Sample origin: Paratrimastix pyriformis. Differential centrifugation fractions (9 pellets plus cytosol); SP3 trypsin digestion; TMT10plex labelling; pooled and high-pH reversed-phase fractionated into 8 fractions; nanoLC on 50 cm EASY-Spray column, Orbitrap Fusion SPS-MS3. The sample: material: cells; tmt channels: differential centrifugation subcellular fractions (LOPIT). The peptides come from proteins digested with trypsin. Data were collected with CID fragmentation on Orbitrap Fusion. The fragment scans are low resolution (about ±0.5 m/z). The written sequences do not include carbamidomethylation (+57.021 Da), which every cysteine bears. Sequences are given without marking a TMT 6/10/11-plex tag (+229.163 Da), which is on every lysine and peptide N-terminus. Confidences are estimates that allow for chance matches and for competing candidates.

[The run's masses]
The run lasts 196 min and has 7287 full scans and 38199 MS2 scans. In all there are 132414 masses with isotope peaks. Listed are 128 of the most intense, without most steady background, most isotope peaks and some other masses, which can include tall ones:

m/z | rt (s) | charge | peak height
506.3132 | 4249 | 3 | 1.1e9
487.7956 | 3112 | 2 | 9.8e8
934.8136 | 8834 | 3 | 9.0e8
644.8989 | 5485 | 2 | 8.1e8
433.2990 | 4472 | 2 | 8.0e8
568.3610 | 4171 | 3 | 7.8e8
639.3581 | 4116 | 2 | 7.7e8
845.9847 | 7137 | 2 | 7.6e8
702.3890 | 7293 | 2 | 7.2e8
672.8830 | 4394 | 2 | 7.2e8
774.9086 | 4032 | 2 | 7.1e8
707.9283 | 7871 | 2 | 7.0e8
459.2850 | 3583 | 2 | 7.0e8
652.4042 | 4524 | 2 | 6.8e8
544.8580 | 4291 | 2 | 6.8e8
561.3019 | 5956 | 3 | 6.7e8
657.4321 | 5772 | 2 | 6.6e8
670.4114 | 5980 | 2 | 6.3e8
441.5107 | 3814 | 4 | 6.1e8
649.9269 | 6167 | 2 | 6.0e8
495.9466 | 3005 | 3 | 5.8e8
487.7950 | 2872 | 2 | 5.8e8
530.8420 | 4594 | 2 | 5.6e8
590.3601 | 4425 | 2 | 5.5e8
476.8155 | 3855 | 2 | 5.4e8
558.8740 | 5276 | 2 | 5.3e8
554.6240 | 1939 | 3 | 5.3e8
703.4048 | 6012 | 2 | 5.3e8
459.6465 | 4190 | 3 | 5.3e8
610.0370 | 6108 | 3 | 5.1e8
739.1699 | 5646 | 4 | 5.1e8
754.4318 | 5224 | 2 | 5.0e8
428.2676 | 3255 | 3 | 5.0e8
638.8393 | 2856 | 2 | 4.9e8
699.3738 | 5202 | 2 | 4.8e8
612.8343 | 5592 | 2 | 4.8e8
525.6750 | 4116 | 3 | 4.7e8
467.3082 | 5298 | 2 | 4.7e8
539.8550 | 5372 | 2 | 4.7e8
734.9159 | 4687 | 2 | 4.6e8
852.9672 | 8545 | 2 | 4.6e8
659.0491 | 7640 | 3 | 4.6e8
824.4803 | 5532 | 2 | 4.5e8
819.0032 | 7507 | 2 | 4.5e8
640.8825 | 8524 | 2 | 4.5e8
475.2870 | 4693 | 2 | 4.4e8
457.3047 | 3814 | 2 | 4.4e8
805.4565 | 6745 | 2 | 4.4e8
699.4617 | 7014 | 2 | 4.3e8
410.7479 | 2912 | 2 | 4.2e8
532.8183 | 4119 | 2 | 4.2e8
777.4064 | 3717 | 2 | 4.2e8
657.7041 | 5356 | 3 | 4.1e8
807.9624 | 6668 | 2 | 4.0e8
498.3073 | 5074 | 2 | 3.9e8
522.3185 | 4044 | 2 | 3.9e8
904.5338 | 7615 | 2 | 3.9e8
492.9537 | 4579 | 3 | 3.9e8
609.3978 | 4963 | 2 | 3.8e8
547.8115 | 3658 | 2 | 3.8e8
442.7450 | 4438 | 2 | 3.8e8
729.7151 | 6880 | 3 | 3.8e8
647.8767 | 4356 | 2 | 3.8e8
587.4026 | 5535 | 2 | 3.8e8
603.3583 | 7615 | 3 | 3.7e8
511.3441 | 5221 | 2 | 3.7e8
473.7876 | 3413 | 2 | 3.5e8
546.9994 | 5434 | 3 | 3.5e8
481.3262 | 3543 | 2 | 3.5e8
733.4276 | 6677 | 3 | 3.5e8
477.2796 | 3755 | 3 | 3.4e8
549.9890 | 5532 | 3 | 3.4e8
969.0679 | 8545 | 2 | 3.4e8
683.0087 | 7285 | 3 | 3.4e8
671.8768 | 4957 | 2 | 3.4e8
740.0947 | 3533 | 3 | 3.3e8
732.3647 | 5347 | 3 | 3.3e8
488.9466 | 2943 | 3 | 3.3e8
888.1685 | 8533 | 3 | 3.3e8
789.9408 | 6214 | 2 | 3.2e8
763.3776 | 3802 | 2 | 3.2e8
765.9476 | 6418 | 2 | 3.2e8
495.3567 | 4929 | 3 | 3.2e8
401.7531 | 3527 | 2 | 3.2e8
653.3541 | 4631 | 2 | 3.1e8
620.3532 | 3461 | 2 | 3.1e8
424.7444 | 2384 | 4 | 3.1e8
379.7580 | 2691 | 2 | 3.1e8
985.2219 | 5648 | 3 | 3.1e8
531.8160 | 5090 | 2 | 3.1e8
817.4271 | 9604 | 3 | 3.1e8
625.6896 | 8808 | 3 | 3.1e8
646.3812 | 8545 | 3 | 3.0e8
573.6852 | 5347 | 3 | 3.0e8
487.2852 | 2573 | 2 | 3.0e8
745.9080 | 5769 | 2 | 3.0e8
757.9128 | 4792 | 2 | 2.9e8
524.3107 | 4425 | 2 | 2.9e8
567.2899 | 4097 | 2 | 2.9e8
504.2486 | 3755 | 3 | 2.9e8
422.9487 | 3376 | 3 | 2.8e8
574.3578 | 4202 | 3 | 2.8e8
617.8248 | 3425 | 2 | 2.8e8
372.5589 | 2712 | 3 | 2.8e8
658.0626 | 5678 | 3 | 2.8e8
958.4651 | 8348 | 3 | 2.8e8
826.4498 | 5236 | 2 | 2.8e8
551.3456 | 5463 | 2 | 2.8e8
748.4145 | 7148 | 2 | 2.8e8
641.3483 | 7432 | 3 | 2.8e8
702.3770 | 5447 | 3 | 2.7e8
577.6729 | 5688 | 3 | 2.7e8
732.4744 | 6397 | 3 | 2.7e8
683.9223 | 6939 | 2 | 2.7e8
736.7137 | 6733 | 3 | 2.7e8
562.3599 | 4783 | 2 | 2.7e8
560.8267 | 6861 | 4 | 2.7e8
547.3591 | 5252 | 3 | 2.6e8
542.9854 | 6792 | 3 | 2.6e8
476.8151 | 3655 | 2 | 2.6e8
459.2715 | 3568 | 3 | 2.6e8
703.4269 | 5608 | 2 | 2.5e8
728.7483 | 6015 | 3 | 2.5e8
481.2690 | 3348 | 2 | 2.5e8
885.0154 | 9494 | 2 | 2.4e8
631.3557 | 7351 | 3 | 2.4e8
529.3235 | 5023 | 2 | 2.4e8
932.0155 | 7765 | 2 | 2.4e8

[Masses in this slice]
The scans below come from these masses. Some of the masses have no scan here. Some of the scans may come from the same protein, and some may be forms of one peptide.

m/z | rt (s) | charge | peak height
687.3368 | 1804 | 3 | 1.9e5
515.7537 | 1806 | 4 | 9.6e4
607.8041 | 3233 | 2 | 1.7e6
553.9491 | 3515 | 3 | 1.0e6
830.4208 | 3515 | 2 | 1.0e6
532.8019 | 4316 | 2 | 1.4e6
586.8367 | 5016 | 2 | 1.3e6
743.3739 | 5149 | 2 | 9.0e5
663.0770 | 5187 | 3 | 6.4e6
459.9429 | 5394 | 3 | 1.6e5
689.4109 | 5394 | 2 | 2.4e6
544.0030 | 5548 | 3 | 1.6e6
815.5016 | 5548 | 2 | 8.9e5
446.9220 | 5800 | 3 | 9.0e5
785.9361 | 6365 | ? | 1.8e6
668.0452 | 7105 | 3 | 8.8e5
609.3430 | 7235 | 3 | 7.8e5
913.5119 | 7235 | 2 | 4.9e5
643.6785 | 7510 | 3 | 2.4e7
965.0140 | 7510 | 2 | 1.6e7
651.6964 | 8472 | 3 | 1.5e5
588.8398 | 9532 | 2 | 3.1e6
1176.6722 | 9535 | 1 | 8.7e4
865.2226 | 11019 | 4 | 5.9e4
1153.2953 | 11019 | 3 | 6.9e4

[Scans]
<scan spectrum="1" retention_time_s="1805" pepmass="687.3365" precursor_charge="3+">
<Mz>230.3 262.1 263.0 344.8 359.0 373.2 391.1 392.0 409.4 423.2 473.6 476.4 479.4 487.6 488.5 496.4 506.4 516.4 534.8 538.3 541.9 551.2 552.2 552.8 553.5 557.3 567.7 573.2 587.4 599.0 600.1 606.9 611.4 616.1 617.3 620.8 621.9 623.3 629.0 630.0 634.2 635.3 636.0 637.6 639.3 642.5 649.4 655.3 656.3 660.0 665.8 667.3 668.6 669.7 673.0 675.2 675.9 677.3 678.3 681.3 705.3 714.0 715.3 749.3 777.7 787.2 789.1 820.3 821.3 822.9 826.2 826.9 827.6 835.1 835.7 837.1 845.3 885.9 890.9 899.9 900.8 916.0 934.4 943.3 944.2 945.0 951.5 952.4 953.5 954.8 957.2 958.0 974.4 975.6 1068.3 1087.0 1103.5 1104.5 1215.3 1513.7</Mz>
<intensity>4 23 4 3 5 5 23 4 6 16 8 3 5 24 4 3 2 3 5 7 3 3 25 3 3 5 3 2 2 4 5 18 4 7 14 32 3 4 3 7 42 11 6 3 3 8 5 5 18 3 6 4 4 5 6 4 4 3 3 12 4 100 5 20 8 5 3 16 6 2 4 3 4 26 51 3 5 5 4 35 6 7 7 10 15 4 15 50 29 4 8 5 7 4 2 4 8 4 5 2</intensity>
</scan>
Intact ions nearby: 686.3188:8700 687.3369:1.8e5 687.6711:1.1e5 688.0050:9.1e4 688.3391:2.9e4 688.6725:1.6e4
Marked peaks: 262.1 y2, 391.1 y3, 634.2 y5, 749.3 y6, 820.3 y7, 1215.3 y10, 587.4 b1, 423.2 b3^2+, 974.4 b4, 487.6 b4^2+, 1103.5 b5, 552.2 b5^2+, 620.8 b6^2+, 656.3 b7^2+, 714.0 b8^2+, 835.7 b10^2+, 899.9 b11^2+, 943.3 b12^2+, 617.3 y5-NH3, 681.3 p-H2O^3+, 392.0 y3 isotope, 635.3 y5 isotope, 821.3 y7 isotope, 975.6 b4 isotope, 1104.5 b5 isotope
Interpretation: KEEEEHADQDESR 0.99

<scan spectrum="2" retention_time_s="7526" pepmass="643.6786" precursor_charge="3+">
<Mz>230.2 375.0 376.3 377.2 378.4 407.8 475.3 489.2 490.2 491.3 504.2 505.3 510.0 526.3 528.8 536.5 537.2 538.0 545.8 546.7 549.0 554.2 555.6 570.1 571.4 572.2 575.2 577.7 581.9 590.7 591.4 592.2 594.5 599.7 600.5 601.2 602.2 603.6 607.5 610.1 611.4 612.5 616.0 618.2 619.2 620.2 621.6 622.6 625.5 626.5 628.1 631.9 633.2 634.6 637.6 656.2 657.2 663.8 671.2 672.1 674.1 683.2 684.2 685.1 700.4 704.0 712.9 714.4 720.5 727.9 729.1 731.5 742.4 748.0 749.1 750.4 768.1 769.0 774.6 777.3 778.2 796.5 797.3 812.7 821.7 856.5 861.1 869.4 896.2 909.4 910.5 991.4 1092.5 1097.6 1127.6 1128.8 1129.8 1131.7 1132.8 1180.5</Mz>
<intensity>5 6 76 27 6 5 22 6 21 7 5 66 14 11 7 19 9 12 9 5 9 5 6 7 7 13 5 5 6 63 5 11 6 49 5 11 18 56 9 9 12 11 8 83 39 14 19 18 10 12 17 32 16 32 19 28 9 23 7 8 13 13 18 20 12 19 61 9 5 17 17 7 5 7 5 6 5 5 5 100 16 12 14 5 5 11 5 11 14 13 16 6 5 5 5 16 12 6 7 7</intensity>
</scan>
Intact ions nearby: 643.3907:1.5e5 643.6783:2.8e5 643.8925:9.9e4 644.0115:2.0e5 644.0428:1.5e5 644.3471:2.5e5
Marked peaks: 376.3 y1, 505.3 y2, 618.2 y3, 731.5 y4, 602.2 b3, 1097.6 b7, 599.7 b8^2+, 777.3 b11^2+, 714.4 y4-NH3, 590.7 y8^2+ or b8-H2O^2+, 704.0 b10-H2O^2+ or y10-H2O^2+, 712.9 y10^2+ or b10^2+, 377.2 y1 isotope, 619.2 y3 isotope
Interpretation: DCPFFSNTLLEK 0.95

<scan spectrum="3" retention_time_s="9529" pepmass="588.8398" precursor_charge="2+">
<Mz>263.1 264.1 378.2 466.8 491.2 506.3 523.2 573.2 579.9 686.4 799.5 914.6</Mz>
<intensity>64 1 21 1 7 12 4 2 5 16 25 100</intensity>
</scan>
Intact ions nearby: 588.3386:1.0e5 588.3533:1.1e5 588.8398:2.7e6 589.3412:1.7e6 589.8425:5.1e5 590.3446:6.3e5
Marked peaks: 263.1 y2, 378.2 y3, 491.2 y4, 573.2 b3, 686.4 b4, 799.5 b5, 914.6 b6, 579.9 p-H2O^2+
Interpretation: TELILDPF 0.99

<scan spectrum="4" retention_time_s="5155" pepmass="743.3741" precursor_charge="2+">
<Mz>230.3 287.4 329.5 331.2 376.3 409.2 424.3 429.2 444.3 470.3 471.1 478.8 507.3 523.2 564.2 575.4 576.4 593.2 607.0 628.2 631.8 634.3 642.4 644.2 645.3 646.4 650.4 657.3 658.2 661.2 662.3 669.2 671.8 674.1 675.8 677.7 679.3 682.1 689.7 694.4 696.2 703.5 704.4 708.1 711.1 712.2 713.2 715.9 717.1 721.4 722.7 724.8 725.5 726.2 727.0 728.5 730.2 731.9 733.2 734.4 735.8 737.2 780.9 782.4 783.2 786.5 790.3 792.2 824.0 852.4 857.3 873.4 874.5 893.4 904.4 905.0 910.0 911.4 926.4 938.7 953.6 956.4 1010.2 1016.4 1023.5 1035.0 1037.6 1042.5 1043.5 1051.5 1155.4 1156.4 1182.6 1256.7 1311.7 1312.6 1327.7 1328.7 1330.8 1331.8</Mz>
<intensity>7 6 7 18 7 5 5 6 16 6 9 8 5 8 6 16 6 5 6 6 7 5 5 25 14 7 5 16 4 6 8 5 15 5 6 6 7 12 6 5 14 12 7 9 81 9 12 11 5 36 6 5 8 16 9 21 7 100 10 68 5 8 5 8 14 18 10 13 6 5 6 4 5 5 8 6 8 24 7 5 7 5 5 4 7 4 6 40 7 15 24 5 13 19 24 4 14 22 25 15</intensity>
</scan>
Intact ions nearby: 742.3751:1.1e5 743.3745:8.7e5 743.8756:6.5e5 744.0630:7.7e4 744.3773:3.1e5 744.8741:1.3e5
Marked peaks: 696.2 y6, 911.4 y8, 1042.5 y9, 1155.4 y10, 331.2 b1, 444.3 b2, 575.4 b3, 662.3 b4, 790.3 b5, 904.4 b7, 1051.5 b8, 1182.6 b9, 1311.7 b10, 564.2 y4-H2O, 679.3 y6-NH3, 893.4 y8-H2O, 644.2 b4-H2O, 634.3 a4, 734.4 p-H2O^2+, 576.4 b3 isotope, 1043.5 y9 isotope, 1156.4 y10 isotope, 1312.6 b10 isotope
Interpretation: TIMSQGGFMER 0.99

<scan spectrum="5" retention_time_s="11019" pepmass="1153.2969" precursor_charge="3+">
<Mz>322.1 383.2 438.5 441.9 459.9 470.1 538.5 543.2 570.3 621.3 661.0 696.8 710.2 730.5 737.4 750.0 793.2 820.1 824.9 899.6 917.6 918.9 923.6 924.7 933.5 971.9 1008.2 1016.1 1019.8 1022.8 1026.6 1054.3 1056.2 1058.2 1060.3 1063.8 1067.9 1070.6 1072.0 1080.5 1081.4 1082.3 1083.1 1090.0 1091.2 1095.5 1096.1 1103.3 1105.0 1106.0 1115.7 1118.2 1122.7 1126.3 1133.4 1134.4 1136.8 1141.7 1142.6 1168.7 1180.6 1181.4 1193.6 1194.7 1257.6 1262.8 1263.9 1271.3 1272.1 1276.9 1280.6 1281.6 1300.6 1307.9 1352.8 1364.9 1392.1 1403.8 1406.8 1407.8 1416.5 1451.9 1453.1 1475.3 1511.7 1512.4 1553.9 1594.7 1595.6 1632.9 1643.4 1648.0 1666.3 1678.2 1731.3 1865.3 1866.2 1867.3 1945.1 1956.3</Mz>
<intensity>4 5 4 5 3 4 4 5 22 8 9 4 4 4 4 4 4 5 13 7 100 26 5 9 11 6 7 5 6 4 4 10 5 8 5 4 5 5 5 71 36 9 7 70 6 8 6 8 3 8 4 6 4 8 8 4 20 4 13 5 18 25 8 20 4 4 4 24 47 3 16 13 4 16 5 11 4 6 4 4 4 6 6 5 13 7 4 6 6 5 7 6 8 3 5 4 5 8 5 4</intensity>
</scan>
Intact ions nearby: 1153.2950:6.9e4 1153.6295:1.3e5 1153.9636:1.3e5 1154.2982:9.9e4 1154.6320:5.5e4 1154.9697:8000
Marked peaks: 621.3 y5, 917.6 y9, 1080.5 y10, 1193.6 y11, 1280.6 y12, 570.3 b4, 1194.7 b9, 1307.9 b10, 1364.9 b11, 1451.9 b12, 1666.3 b14, 1865.3 b16, 933.5 b16^2+, 1054.3 b18^2+, 1090.0 b19^2+, 1133.4 b20^2+, 1271.3 b22^2+, 1511.7 b28^2+, 899.6 y9-H2O, 1180.6 b21-H2O^2+, 1081.4 y10 isotope, 1281.6 y12 isotope, 1453.1 b12 isotope, 1866.2 b16 isotope
Interpretation: ALGVPELWVLGSTLQANQASLYPAGAAIDFR 0.99

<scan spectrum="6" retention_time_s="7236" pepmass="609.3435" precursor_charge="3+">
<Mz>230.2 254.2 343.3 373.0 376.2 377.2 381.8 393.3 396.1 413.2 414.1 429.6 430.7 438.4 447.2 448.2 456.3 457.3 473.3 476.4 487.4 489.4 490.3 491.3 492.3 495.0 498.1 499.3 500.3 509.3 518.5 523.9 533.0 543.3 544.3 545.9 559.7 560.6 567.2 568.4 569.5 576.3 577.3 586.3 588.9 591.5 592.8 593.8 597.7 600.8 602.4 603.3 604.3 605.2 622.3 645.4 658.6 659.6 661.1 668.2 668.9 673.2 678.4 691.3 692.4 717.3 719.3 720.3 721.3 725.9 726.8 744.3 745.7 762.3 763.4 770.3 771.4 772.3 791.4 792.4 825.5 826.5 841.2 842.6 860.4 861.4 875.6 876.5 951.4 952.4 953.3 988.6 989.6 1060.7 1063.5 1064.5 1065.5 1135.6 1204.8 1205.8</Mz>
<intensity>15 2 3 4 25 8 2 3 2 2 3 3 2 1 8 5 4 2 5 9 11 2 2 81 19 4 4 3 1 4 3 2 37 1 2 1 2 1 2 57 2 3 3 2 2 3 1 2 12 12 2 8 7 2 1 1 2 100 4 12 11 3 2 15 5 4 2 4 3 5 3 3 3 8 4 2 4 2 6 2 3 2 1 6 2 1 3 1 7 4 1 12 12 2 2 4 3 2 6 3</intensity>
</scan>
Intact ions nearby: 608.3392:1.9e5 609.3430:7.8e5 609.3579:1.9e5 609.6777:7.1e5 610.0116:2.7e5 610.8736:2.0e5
Marked peaks: 376.2 y1, 491.3 y2, 691.3 y4, 762.3 y5, 875.6 y6, 678.4 b4, 791.4 b5, 951.4 b6, 476.4 b6^2+, 1064.5 b7, 533.0 b7^2+, 1135.6 b8, 568.4 b8^2+, 725.9 b11^2+, 659.6 b10-H2O^2+, 668.2 b10^2+ or y10^2+, 377.2 y1 isotope, 692.4 y4 isotope, 763.4 y5 isotope, 792.4 b5 isotope, 876.5 y6 isotope, 952.4 b6 isotope, 1065.5 b7 isotope
Interpretation: VYEGLCLASLDK 0.99

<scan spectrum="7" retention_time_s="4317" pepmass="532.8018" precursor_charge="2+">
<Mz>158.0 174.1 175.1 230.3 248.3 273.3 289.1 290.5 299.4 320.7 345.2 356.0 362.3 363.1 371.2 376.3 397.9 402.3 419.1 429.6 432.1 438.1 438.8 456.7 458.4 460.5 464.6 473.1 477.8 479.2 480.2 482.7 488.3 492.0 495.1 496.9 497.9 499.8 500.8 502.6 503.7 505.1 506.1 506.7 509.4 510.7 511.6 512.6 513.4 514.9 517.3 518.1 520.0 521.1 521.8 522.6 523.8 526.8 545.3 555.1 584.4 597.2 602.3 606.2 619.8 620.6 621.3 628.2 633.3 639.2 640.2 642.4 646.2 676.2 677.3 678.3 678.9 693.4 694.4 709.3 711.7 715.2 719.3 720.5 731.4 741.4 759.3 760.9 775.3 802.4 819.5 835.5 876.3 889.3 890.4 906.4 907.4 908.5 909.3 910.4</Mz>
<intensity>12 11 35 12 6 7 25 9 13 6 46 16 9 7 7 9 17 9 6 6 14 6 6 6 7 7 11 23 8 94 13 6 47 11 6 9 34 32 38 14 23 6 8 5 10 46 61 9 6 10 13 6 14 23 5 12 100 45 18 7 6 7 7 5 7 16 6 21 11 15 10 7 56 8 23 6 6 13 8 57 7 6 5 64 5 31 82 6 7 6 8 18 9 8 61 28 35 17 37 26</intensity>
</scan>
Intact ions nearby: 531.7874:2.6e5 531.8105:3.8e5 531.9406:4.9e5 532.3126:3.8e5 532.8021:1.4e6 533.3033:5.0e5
Marked peaks: 175.1 y1, 419.1 y3, 633.3 y5, 720.5 y6, 345.2 b1, 432.1 b2, 545.3 b3, 646.2 b4, 759.3 b5, 890.4 b6, 158.0 y1-NH3, 289.1 y2-NH3, 628.2 b4-H2O, 741.4 b5-H2O, 517.3 a3, 731.4 a5, 523.8 p-H2O^2+
Interpretation: DSITIMR 0.90

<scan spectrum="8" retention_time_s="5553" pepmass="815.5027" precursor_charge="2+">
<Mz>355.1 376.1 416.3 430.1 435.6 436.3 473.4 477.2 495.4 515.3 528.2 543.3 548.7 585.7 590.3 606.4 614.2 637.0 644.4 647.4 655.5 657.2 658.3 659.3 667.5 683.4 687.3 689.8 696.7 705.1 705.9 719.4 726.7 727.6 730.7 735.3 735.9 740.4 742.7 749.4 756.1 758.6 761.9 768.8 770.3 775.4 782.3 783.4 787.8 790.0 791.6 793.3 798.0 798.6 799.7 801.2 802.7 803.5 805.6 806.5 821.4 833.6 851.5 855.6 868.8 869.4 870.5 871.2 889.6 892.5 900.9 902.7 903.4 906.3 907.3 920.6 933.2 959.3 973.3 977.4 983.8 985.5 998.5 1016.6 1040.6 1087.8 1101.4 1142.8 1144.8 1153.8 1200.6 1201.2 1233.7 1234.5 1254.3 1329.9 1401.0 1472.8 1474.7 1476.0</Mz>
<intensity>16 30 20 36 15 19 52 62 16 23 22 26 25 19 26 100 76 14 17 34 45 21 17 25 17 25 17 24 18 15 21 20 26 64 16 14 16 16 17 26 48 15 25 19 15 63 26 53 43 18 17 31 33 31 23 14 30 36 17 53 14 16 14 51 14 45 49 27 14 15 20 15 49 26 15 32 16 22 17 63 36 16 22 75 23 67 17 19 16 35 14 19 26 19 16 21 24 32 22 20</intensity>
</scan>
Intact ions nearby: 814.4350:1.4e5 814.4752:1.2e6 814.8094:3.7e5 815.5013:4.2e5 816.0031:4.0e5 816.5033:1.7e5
Marked peaks: 376.1 y1, 477.2 y2, 590.3 y3, 647.4 y4, 775.4 y5, 903.4 y6, 1016.6 y7, 1087.8 y8, 1200.6 y9, 1329.9 y10, 430.1 b2, 543.3 b3, 614.2 b4, 727.6 b5, 855.6 b6, 1040.6 b8, 1153.8 b9, 515.3 a3, 806.5 p-H2O^2+
Interpretation: AELAIQQGITK 0.99

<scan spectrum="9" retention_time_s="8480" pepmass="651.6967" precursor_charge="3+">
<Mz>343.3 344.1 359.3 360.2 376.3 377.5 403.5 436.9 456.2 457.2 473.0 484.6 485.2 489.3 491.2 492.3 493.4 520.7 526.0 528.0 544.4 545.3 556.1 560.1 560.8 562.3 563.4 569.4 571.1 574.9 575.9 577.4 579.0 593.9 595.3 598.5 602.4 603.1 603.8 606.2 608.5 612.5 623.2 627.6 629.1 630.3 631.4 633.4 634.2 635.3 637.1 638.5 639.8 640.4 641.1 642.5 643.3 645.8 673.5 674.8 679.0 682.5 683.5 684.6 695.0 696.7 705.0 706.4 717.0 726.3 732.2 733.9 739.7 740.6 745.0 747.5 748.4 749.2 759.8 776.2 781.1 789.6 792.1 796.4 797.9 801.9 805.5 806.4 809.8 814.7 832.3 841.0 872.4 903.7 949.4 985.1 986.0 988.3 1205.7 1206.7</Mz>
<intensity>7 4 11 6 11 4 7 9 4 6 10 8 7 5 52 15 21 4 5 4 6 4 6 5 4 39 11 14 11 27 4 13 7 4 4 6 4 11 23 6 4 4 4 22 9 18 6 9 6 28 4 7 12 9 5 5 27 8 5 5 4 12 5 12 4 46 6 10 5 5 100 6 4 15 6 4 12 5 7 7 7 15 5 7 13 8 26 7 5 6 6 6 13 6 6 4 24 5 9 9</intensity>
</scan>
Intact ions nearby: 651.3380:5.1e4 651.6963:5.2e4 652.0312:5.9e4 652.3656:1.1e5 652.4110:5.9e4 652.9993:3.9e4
Marked peaks: 376.3 y1, 491.2 y2, 562.3 y3, 748.4 y4, 805.5 y5, 872.4 b6, 436.9 b6^2+, 493.4 b7^2+, 574.9 b8^2+, 1205.7 b9, 603.8 b9^2+, 696.7 b10^2+, 732.2 b11^2+, 789.6 b12^2+, 645.8 p-H2O^3+, 377.5 y1 isotope, 492.3 y2 isotope, 563.4 y3 isotope, 749.2 y4 isotope, 806.4 y5 isotope
Interpretation: AITIDELYGWADK 0.99

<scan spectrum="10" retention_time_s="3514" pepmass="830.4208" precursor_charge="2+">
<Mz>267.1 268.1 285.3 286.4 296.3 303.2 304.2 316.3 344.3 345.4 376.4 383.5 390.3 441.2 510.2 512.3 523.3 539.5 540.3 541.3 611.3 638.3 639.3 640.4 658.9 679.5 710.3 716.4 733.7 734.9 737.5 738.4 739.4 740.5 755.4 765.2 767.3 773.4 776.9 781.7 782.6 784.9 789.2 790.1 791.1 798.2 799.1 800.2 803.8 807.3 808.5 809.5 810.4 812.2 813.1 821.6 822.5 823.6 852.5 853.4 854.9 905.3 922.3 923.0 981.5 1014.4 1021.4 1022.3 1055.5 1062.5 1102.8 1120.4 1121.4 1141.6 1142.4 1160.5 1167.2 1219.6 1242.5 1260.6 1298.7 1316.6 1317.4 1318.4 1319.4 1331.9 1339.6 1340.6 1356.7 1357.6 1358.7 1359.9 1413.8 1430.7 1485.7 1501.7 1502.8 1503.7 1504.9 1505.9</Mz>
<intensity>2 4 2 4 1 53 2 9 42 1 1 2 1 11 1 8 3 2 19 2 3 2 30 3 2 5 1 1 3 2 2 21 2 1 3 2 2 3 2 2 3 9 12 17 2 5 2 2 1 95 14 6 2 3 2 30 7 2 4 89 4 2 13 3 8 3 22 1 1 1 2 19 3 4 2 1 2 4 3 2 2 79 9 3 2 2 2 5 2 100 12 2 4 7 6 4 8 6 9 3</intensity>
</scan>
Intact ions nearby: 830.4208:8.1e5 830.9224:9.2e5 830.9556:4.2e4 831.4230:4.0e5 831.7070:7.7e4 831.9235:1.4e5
Marked peaks: 303.2 y2, 807.3 y6, 922.3 y7, 1021.4 y8, 1120.4 y9, 1219.6 y10, 1316.6 y11, 658.9 y11^2+, 344.3 b1, 441.2 b2, 540.3 b3, 639.3 b4, 738.4 b5, 853.4 b6, 981.5 b7, 1141.6 b8, 1242.5 b9, 1357.6 b10, 1485.7 b11, 1298.7 y11-H2O, 523.3 b3-NH3, 1339.6 b10-H2O, 1340.6 b10-NH3, 316.3 a1, 512.3 a3, 611.3 a4, 821.6 p-H2O^2+, 541.3 b3 isotope, 640.4 b4 isotope, 739.4 b5 isotope, 808.5 y6 isotope, 1022.3 y8 isotope, 1121.4 y9 isotope, 1142.4 b8 isotope, 1317.4 y11 isotope, 1358.7 b10 isotope
Interpretation: NPVVVDQCTDQR 0.99

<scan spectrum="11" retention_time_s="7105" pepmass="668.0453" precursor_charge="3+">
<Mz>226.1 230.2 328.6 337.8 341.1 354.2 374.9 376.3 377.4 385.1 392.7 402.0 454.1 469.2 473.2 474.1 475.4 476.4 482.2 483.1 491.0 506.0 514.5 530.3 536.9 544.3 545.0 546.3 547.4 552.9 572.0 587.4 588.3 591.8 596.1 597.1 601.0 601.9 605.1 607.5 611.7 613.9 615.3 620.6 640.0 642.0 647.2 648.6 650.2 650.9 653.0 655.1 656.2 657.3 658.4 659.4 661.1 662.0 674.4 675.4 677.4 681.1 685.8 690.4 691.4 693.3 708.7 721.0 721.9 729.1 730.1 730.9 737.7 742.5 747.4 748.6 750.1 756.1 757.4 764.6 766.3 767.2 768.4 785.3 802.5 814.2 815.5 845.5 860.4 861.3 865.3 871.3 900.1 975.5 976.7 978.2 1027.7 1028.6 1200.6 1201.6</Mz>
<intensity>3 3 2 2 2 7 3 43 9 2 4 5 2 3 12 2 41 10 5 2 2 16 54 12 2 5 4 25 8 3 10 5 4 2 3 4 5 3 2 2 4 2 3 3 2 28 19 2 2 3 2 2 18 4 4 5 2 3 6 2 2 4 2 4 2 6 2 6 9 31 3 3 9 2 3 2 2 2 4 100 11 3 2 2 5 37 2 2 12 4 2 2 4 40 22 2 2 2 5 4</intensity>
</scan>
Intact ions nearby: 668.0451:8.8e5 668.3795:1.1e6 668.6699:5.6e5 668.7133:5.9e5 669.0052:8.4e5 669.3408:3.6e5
Marked peaks: 376.3 y1, 475.4 y2, 546.3 y3, 674.4 y4, 802.5 y5, 1027.7 y7, 514.5 y7^2+, 572.0 y8^2+, 587.4 b3, 747.4 b4, 860.4 b5, 975.5 b6, 1200.6 b8, 729.1 b10^2+, 764.6 b11^2+, 814.2 b12^2+, 476.4 y2 isotope, 547.4 y3 isotope, 675.4 y4 isotope, 861.3 b5 isotope, 976.7 b6 isotope, 1201.6 b8 isotope
Interpretation: FPLCIDPQQQAVK 0.99

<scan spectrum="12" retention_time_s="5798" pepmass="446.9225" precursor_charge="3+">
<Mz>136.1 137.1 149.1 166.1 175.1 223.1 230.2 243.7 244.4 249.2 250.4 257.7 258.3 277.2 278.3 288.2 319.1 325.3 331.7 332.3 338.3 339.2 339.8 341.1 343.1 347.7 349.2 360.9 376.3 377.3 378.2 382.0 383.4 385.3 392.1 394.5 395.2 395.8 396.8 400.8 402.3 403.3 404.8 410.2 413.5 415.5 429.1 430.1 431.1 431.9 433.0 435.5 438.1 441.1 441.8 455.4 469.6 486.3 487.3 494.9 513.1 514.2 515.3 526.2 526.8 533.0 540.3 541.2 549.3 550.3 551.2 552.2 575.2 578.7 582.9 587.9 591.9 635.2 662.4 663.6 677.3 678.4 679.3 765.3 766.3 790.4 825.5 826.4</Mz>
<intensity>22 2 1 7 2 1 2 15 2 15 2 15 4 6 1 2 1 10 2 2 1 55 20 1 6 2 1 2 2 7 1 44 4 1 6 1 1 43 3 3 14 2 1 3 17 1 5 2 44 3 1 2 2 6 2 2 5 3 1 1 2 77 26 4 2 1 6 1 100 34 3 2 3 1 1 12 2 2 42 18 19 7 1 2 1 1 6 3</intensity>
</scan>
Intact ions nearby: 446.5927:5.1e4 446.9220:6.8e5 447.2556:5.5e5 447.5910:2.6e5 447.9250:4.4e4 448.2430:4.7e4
Marked peaks: 175.1 y1, 288.2 y2, 402.3 y3, 549.3 y4, 662.4 y5, 825.5 y6, 413.5 y6^2+, 377.3 b1, 514.2 b2, 257.7 b2^2+, 677.3 b3, 339.2 b3^2+, 395.8 b4^2+, 486.3 a2, 136.1 immonium Y, 378.2 b1 isotope, 403.3 y3 isotope, 515.3 b2 isotope, 550.3 y4 isotope, 678.4 b3 isotope, 826.4 y6 isotope
Interpretation: FHYIFNLR 0.99

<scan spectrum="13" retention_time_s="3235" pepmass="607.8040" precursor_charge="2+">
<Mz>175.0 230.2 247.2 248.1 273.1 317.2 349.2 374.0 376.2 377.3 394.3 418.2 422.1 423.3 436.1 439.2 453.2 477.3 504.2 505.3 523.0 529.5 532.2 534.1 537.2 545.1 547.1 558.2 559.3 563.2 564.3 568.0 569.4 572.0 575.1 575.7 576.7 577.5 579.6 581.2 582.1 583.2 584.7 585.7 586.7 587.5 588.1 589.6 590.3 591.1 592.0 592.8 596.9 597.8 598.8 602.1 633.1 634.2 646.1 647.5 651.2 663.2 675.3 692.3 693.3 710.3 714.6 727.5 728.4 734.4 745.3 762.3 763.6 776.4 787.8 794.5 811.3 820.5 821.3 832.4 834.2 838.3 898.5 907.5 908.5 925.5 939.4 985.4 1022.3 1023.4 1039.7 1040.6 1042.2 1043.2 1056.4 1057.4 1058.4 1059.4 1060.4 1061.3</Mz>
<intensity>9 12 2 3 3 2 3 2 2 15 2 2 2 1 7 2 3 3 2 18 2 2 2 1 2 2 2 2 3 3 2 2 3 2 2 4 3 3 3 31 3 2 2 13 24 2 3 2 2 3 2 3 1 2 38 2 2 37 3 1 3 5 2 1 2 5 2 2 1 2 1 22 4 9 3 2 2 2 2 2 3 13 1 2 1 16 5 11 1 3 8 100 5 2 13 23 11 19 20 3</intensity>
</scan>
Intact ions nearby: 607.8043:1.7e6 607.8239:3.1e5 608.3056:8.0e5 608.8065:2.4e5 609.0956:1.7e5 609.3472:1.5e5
Marked peaks: 175.0 y1, 453.2 y3, 581.2 y4, 710.3 y5, 838.3 y6, 377.3 b1, 505.3 b2, 634.2 b3, 762.3 b4, 925.5 b5, 1040.6 b6, 273.1 y2-NH3, 436.1 y3-NH3, 563.2 y4-H2O, 693.3 y5-NH3, 821.3 y6-NH3, 907.5 b5-H2O, 1023.4 b6-NH3, 349.2 a1, 477.3 a2, 598.8 p-H2O^2+, 582.1 y4 isotope
Interpretation: FQEQYDR 0.99

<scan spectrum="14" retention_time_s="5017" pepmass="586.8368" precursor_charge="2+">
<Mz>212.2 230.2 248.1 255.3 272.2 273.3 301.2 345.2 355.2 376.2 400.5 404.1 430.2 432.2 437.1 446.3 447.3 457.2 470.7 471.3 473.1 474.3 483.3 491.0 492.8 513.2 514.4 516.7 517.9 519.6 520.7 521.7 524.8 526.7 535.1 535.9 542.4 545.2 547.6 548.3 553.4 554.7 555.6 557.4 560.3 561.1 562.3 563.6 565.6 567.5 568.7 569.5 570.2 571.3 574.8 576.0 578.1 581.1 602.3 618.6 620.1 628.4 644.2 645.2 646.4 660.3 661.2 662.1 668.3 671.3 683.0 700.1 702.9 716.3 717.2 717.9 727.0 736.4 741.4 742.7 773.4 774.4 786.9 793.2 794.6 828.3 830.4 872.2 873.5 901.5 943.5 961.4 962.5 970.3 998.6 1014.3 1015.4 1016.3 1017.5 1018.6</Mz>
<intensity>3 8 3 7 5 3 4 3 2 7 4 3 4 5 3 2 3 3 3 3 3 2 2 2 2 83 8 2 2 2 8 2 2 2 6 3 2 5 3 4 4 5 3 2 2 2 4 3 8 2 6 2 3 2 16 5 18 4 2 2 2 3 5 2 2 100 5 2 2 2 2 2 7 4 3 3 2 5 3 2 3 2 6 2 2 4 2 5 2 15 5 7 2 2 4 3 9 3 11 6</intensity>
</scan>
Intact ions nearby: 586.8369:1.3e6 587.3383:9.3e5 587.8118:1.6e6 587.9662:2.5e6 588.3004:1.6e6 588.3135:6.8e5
Marked peaks: 272.2 y2, 513.2 y4, 741.4 y6, 301.2 b1, 432.2 b2, 545.2 b3, 660.3 b4, 773.4 b5, 901.5 b6, 998.6 b7, 578.1 p-H2O^2+, 514.4 y4 isotope, 661.2 b4 isotope
Interpretation: AMIDLQPR 0.99

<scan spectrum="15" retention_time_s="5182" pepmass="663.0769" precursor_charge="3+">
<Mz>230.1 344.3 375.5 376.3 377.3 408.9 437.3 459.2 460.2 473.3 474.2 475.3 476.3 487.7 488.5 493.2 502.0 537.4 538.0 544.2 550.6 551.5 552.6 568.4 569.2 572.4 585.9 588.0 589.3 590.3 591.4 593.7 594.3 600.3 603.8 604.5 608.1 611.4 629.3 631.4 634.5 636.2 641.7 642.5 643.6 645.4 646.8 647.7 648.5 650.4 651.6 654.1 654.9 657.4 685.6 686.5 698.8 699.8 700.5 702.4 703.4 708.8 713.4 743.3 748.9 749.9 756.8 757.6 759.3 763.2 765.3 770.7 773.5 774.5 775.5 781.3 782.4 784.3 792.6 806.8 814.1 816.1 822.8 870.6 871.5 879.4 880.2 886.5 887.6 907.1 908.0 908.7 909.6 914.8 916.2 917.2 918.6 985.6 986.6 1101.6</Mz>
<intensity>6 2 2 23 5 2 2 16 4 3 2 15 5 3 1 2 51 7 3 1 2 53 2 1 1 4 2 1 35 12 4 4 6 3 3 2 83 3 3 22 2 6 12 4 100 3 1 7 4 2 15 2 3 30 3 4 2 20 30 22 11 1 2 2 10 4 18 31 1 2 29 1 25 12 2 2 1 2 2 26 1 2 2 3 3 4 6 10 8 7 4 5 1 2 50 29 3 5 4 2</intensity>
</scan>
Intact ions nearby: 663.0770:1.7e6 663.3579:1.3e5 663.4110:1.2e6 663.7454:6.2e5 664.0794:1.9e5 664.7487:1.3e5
Marked peaks: 376.3 y1, 631.4 y4, 702.4 y5, 773.5 y6, 886.5 y7, 1101.6 b5, 551.5 b5^2+, 608.1 b6^2+, 643.6 b7^2+, 459.2 a2, 806.8 b11^2+ or y11-H2O^2+, 657.4 p-H2O^3+, 377.3 y1 isotope, 703.4 y5 isotope, 774.5 y6 isotope
Interpretation: QEQKELAAALAK 0.75

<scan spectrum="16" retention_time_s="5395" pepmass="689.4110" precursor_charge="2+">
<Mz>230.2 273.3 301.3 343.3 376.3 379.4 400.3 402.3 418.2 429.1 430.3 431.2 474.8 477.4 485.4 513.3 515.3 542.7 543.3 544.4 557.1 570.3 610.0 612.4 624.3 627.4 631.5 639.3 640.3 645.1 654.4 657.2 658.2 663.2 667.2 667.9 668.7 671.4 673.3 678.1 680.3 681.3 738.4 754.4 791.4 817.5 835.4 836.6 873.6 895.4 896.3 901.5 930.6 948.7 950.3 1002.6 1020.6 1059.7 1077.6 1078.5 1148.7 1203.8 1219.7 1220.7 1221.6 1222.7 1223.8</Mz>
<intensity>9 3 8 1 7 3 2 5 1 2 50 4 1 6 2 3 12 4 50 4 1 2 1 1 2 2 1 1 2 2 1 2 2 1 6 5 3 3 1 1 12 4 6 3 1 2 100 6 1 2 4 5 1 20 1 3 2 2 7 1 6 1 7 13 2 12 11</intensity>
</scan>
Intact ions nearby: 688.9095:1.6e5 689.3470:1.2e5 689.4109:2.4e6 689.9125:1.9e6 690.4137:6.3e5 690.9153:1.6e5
Marked peaks: 376.3 y1, 477.4 y2, 624.3 y3, 738.4 y5, 835.4 y6, 948.7 y7, 1077.6 y8, 301.3 b1, 430.3 b2, 543.3 b3, 754.4 b6, 901.5 b7, 1002.6 b8, 273.3 a1, 402.3 a2, 515.3 a3, 680.3 p-H2O^2+, 431.2 b2 isotope, 544.4 b3 isotope, 836.6 y6 isotope, 1078.5 y8 isotope
Interpretation: AELPGGFTK 0.99

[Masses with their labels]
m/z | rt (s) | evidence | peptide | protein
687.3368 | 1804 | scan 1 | KEEEEHADQDESR | Template-activating factor I (A0ABQ8U934)
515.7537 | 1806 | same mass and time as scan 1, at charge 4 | KEEEEHADQDESR | Template-activating factor I (A0ABQ8U934)
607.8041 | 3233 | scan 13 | FQEQYDR | Dynein-1-alpha heavy chain (A0ABQ8UIC2)
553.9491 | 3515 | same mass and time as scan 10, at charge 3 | NPVVVDQCTDQR | Dynein-1-alpha heavy chain (A0ABQ8UIC2)
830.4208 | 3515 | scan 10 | NPVVVDQCTDQR | Dynein-1-alpha heavy chain (A0ABQ8UIC2)
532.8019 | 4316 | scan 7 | DSITIMR | Dynein-1-alpha heavy chain (A0ABQ8UIC2)
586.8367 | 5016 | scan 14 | AMIDLQPR | Dynein-1-alpha heavy chain (A0ABQ8UIC2)
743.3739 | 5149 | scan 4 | TIMSQGGFMER | Dynein-1-alpha heavy chain (A0ABQ8UIC2)
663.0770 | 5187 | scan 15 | QEQKELAAALAK (uncertain) | Dynein-1-alpha heavy chain (A0ABQ8UIC2), if the peptide is right
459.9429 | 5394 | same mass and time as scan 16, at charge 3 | AELPGGFTK | Dynein-1-alpha heavy chain (A0ABQ8UIC2)
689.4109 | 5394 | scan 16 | AELPGGFTK | Dynein-1-alpha heavy chain (A0ABQ8UIC2)
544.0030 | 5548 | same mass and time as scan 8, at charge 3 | AELAIQQGITK | Dynein-1-alpha heavy chain (A0ABQ8UIC2)
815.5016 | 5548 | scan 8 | AELAIQQGITK | Dynein-1-alpha heavy chain (A0ABQ8UIC2)
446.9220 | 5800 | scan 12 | FHYIFNLR | Dynein-1-alpha heavy chain (A0ABQ8UIC2)
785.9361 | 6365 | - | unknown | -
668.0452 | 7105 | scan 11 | FPLCIDPQQQAVK | Dynein-1-alpha heavy chain (A0ABQ8UIC2)
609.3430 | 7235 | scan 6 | VYEGLCLASLDK | Dynein-1-alpha heavy chain (A0ABQ8UIC2)
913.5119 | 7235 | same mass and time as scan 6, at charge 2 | VYEGLCLASLDK | Dynein-1-alpha heavy chain (A0ABQ8UIC2)
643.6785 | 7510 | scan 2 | DCPFFSNTLLEK | Template-activating factor I (A0ABQ8U934)
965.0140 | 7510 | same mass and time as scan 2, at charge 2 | DCPFFSNTLLEK | Template-activating factor I (A0ABQ8U934)
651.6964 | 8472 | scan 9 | AITIDELYGWADK | Dynein-1-alpha heavy chain (A0ABQ8UIC2)
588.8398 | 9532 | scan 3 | TELILDPF | Template-activating factor I (A0ABQ8U934)
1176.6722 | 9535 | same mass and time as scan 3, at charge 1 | TELILDPF | Template-activating factor I (A0ABQ8U934)
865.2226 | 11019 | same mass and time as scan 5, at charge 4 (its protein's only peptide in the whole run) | ALGVPELWVLGSTLQANQASLYPAGAAIDFR | Uncharacterized protein (A0ABQ8US37) (rests on one peptide)
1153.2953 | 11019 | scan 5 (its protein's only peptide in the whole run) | ALGVPELWVLGSTLQANQASLYPAGAAIDFR | Uncharacterized protein (A0ABQ8US37) (rests on one peptide)

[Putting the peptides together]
- Scans 1, 2 and 3: 3 peptides of Template-activating factor I (PAPYR_10315, A0ABQ8U934). These scans cover residues 8-20, 122-133 and 220-227 of its 255 residues.
- Scans 4, 6, 7, 8, 9, 10, 11, 12, 13, 14 and 16: 11 peptides of Dynein-1-alpha heavy chain (PAPYR_6141, A0ABQ8UIC2). These scans cover residues 1624-1635, 2292-2304, 2808-2815, 2820-2831, 3196-3202, 3307-3313, 3344-3354, 3380-3388, 3710-3722, 4165-4175 and 4492-4499 of its 4770 residues. Scan 15 may belong here too.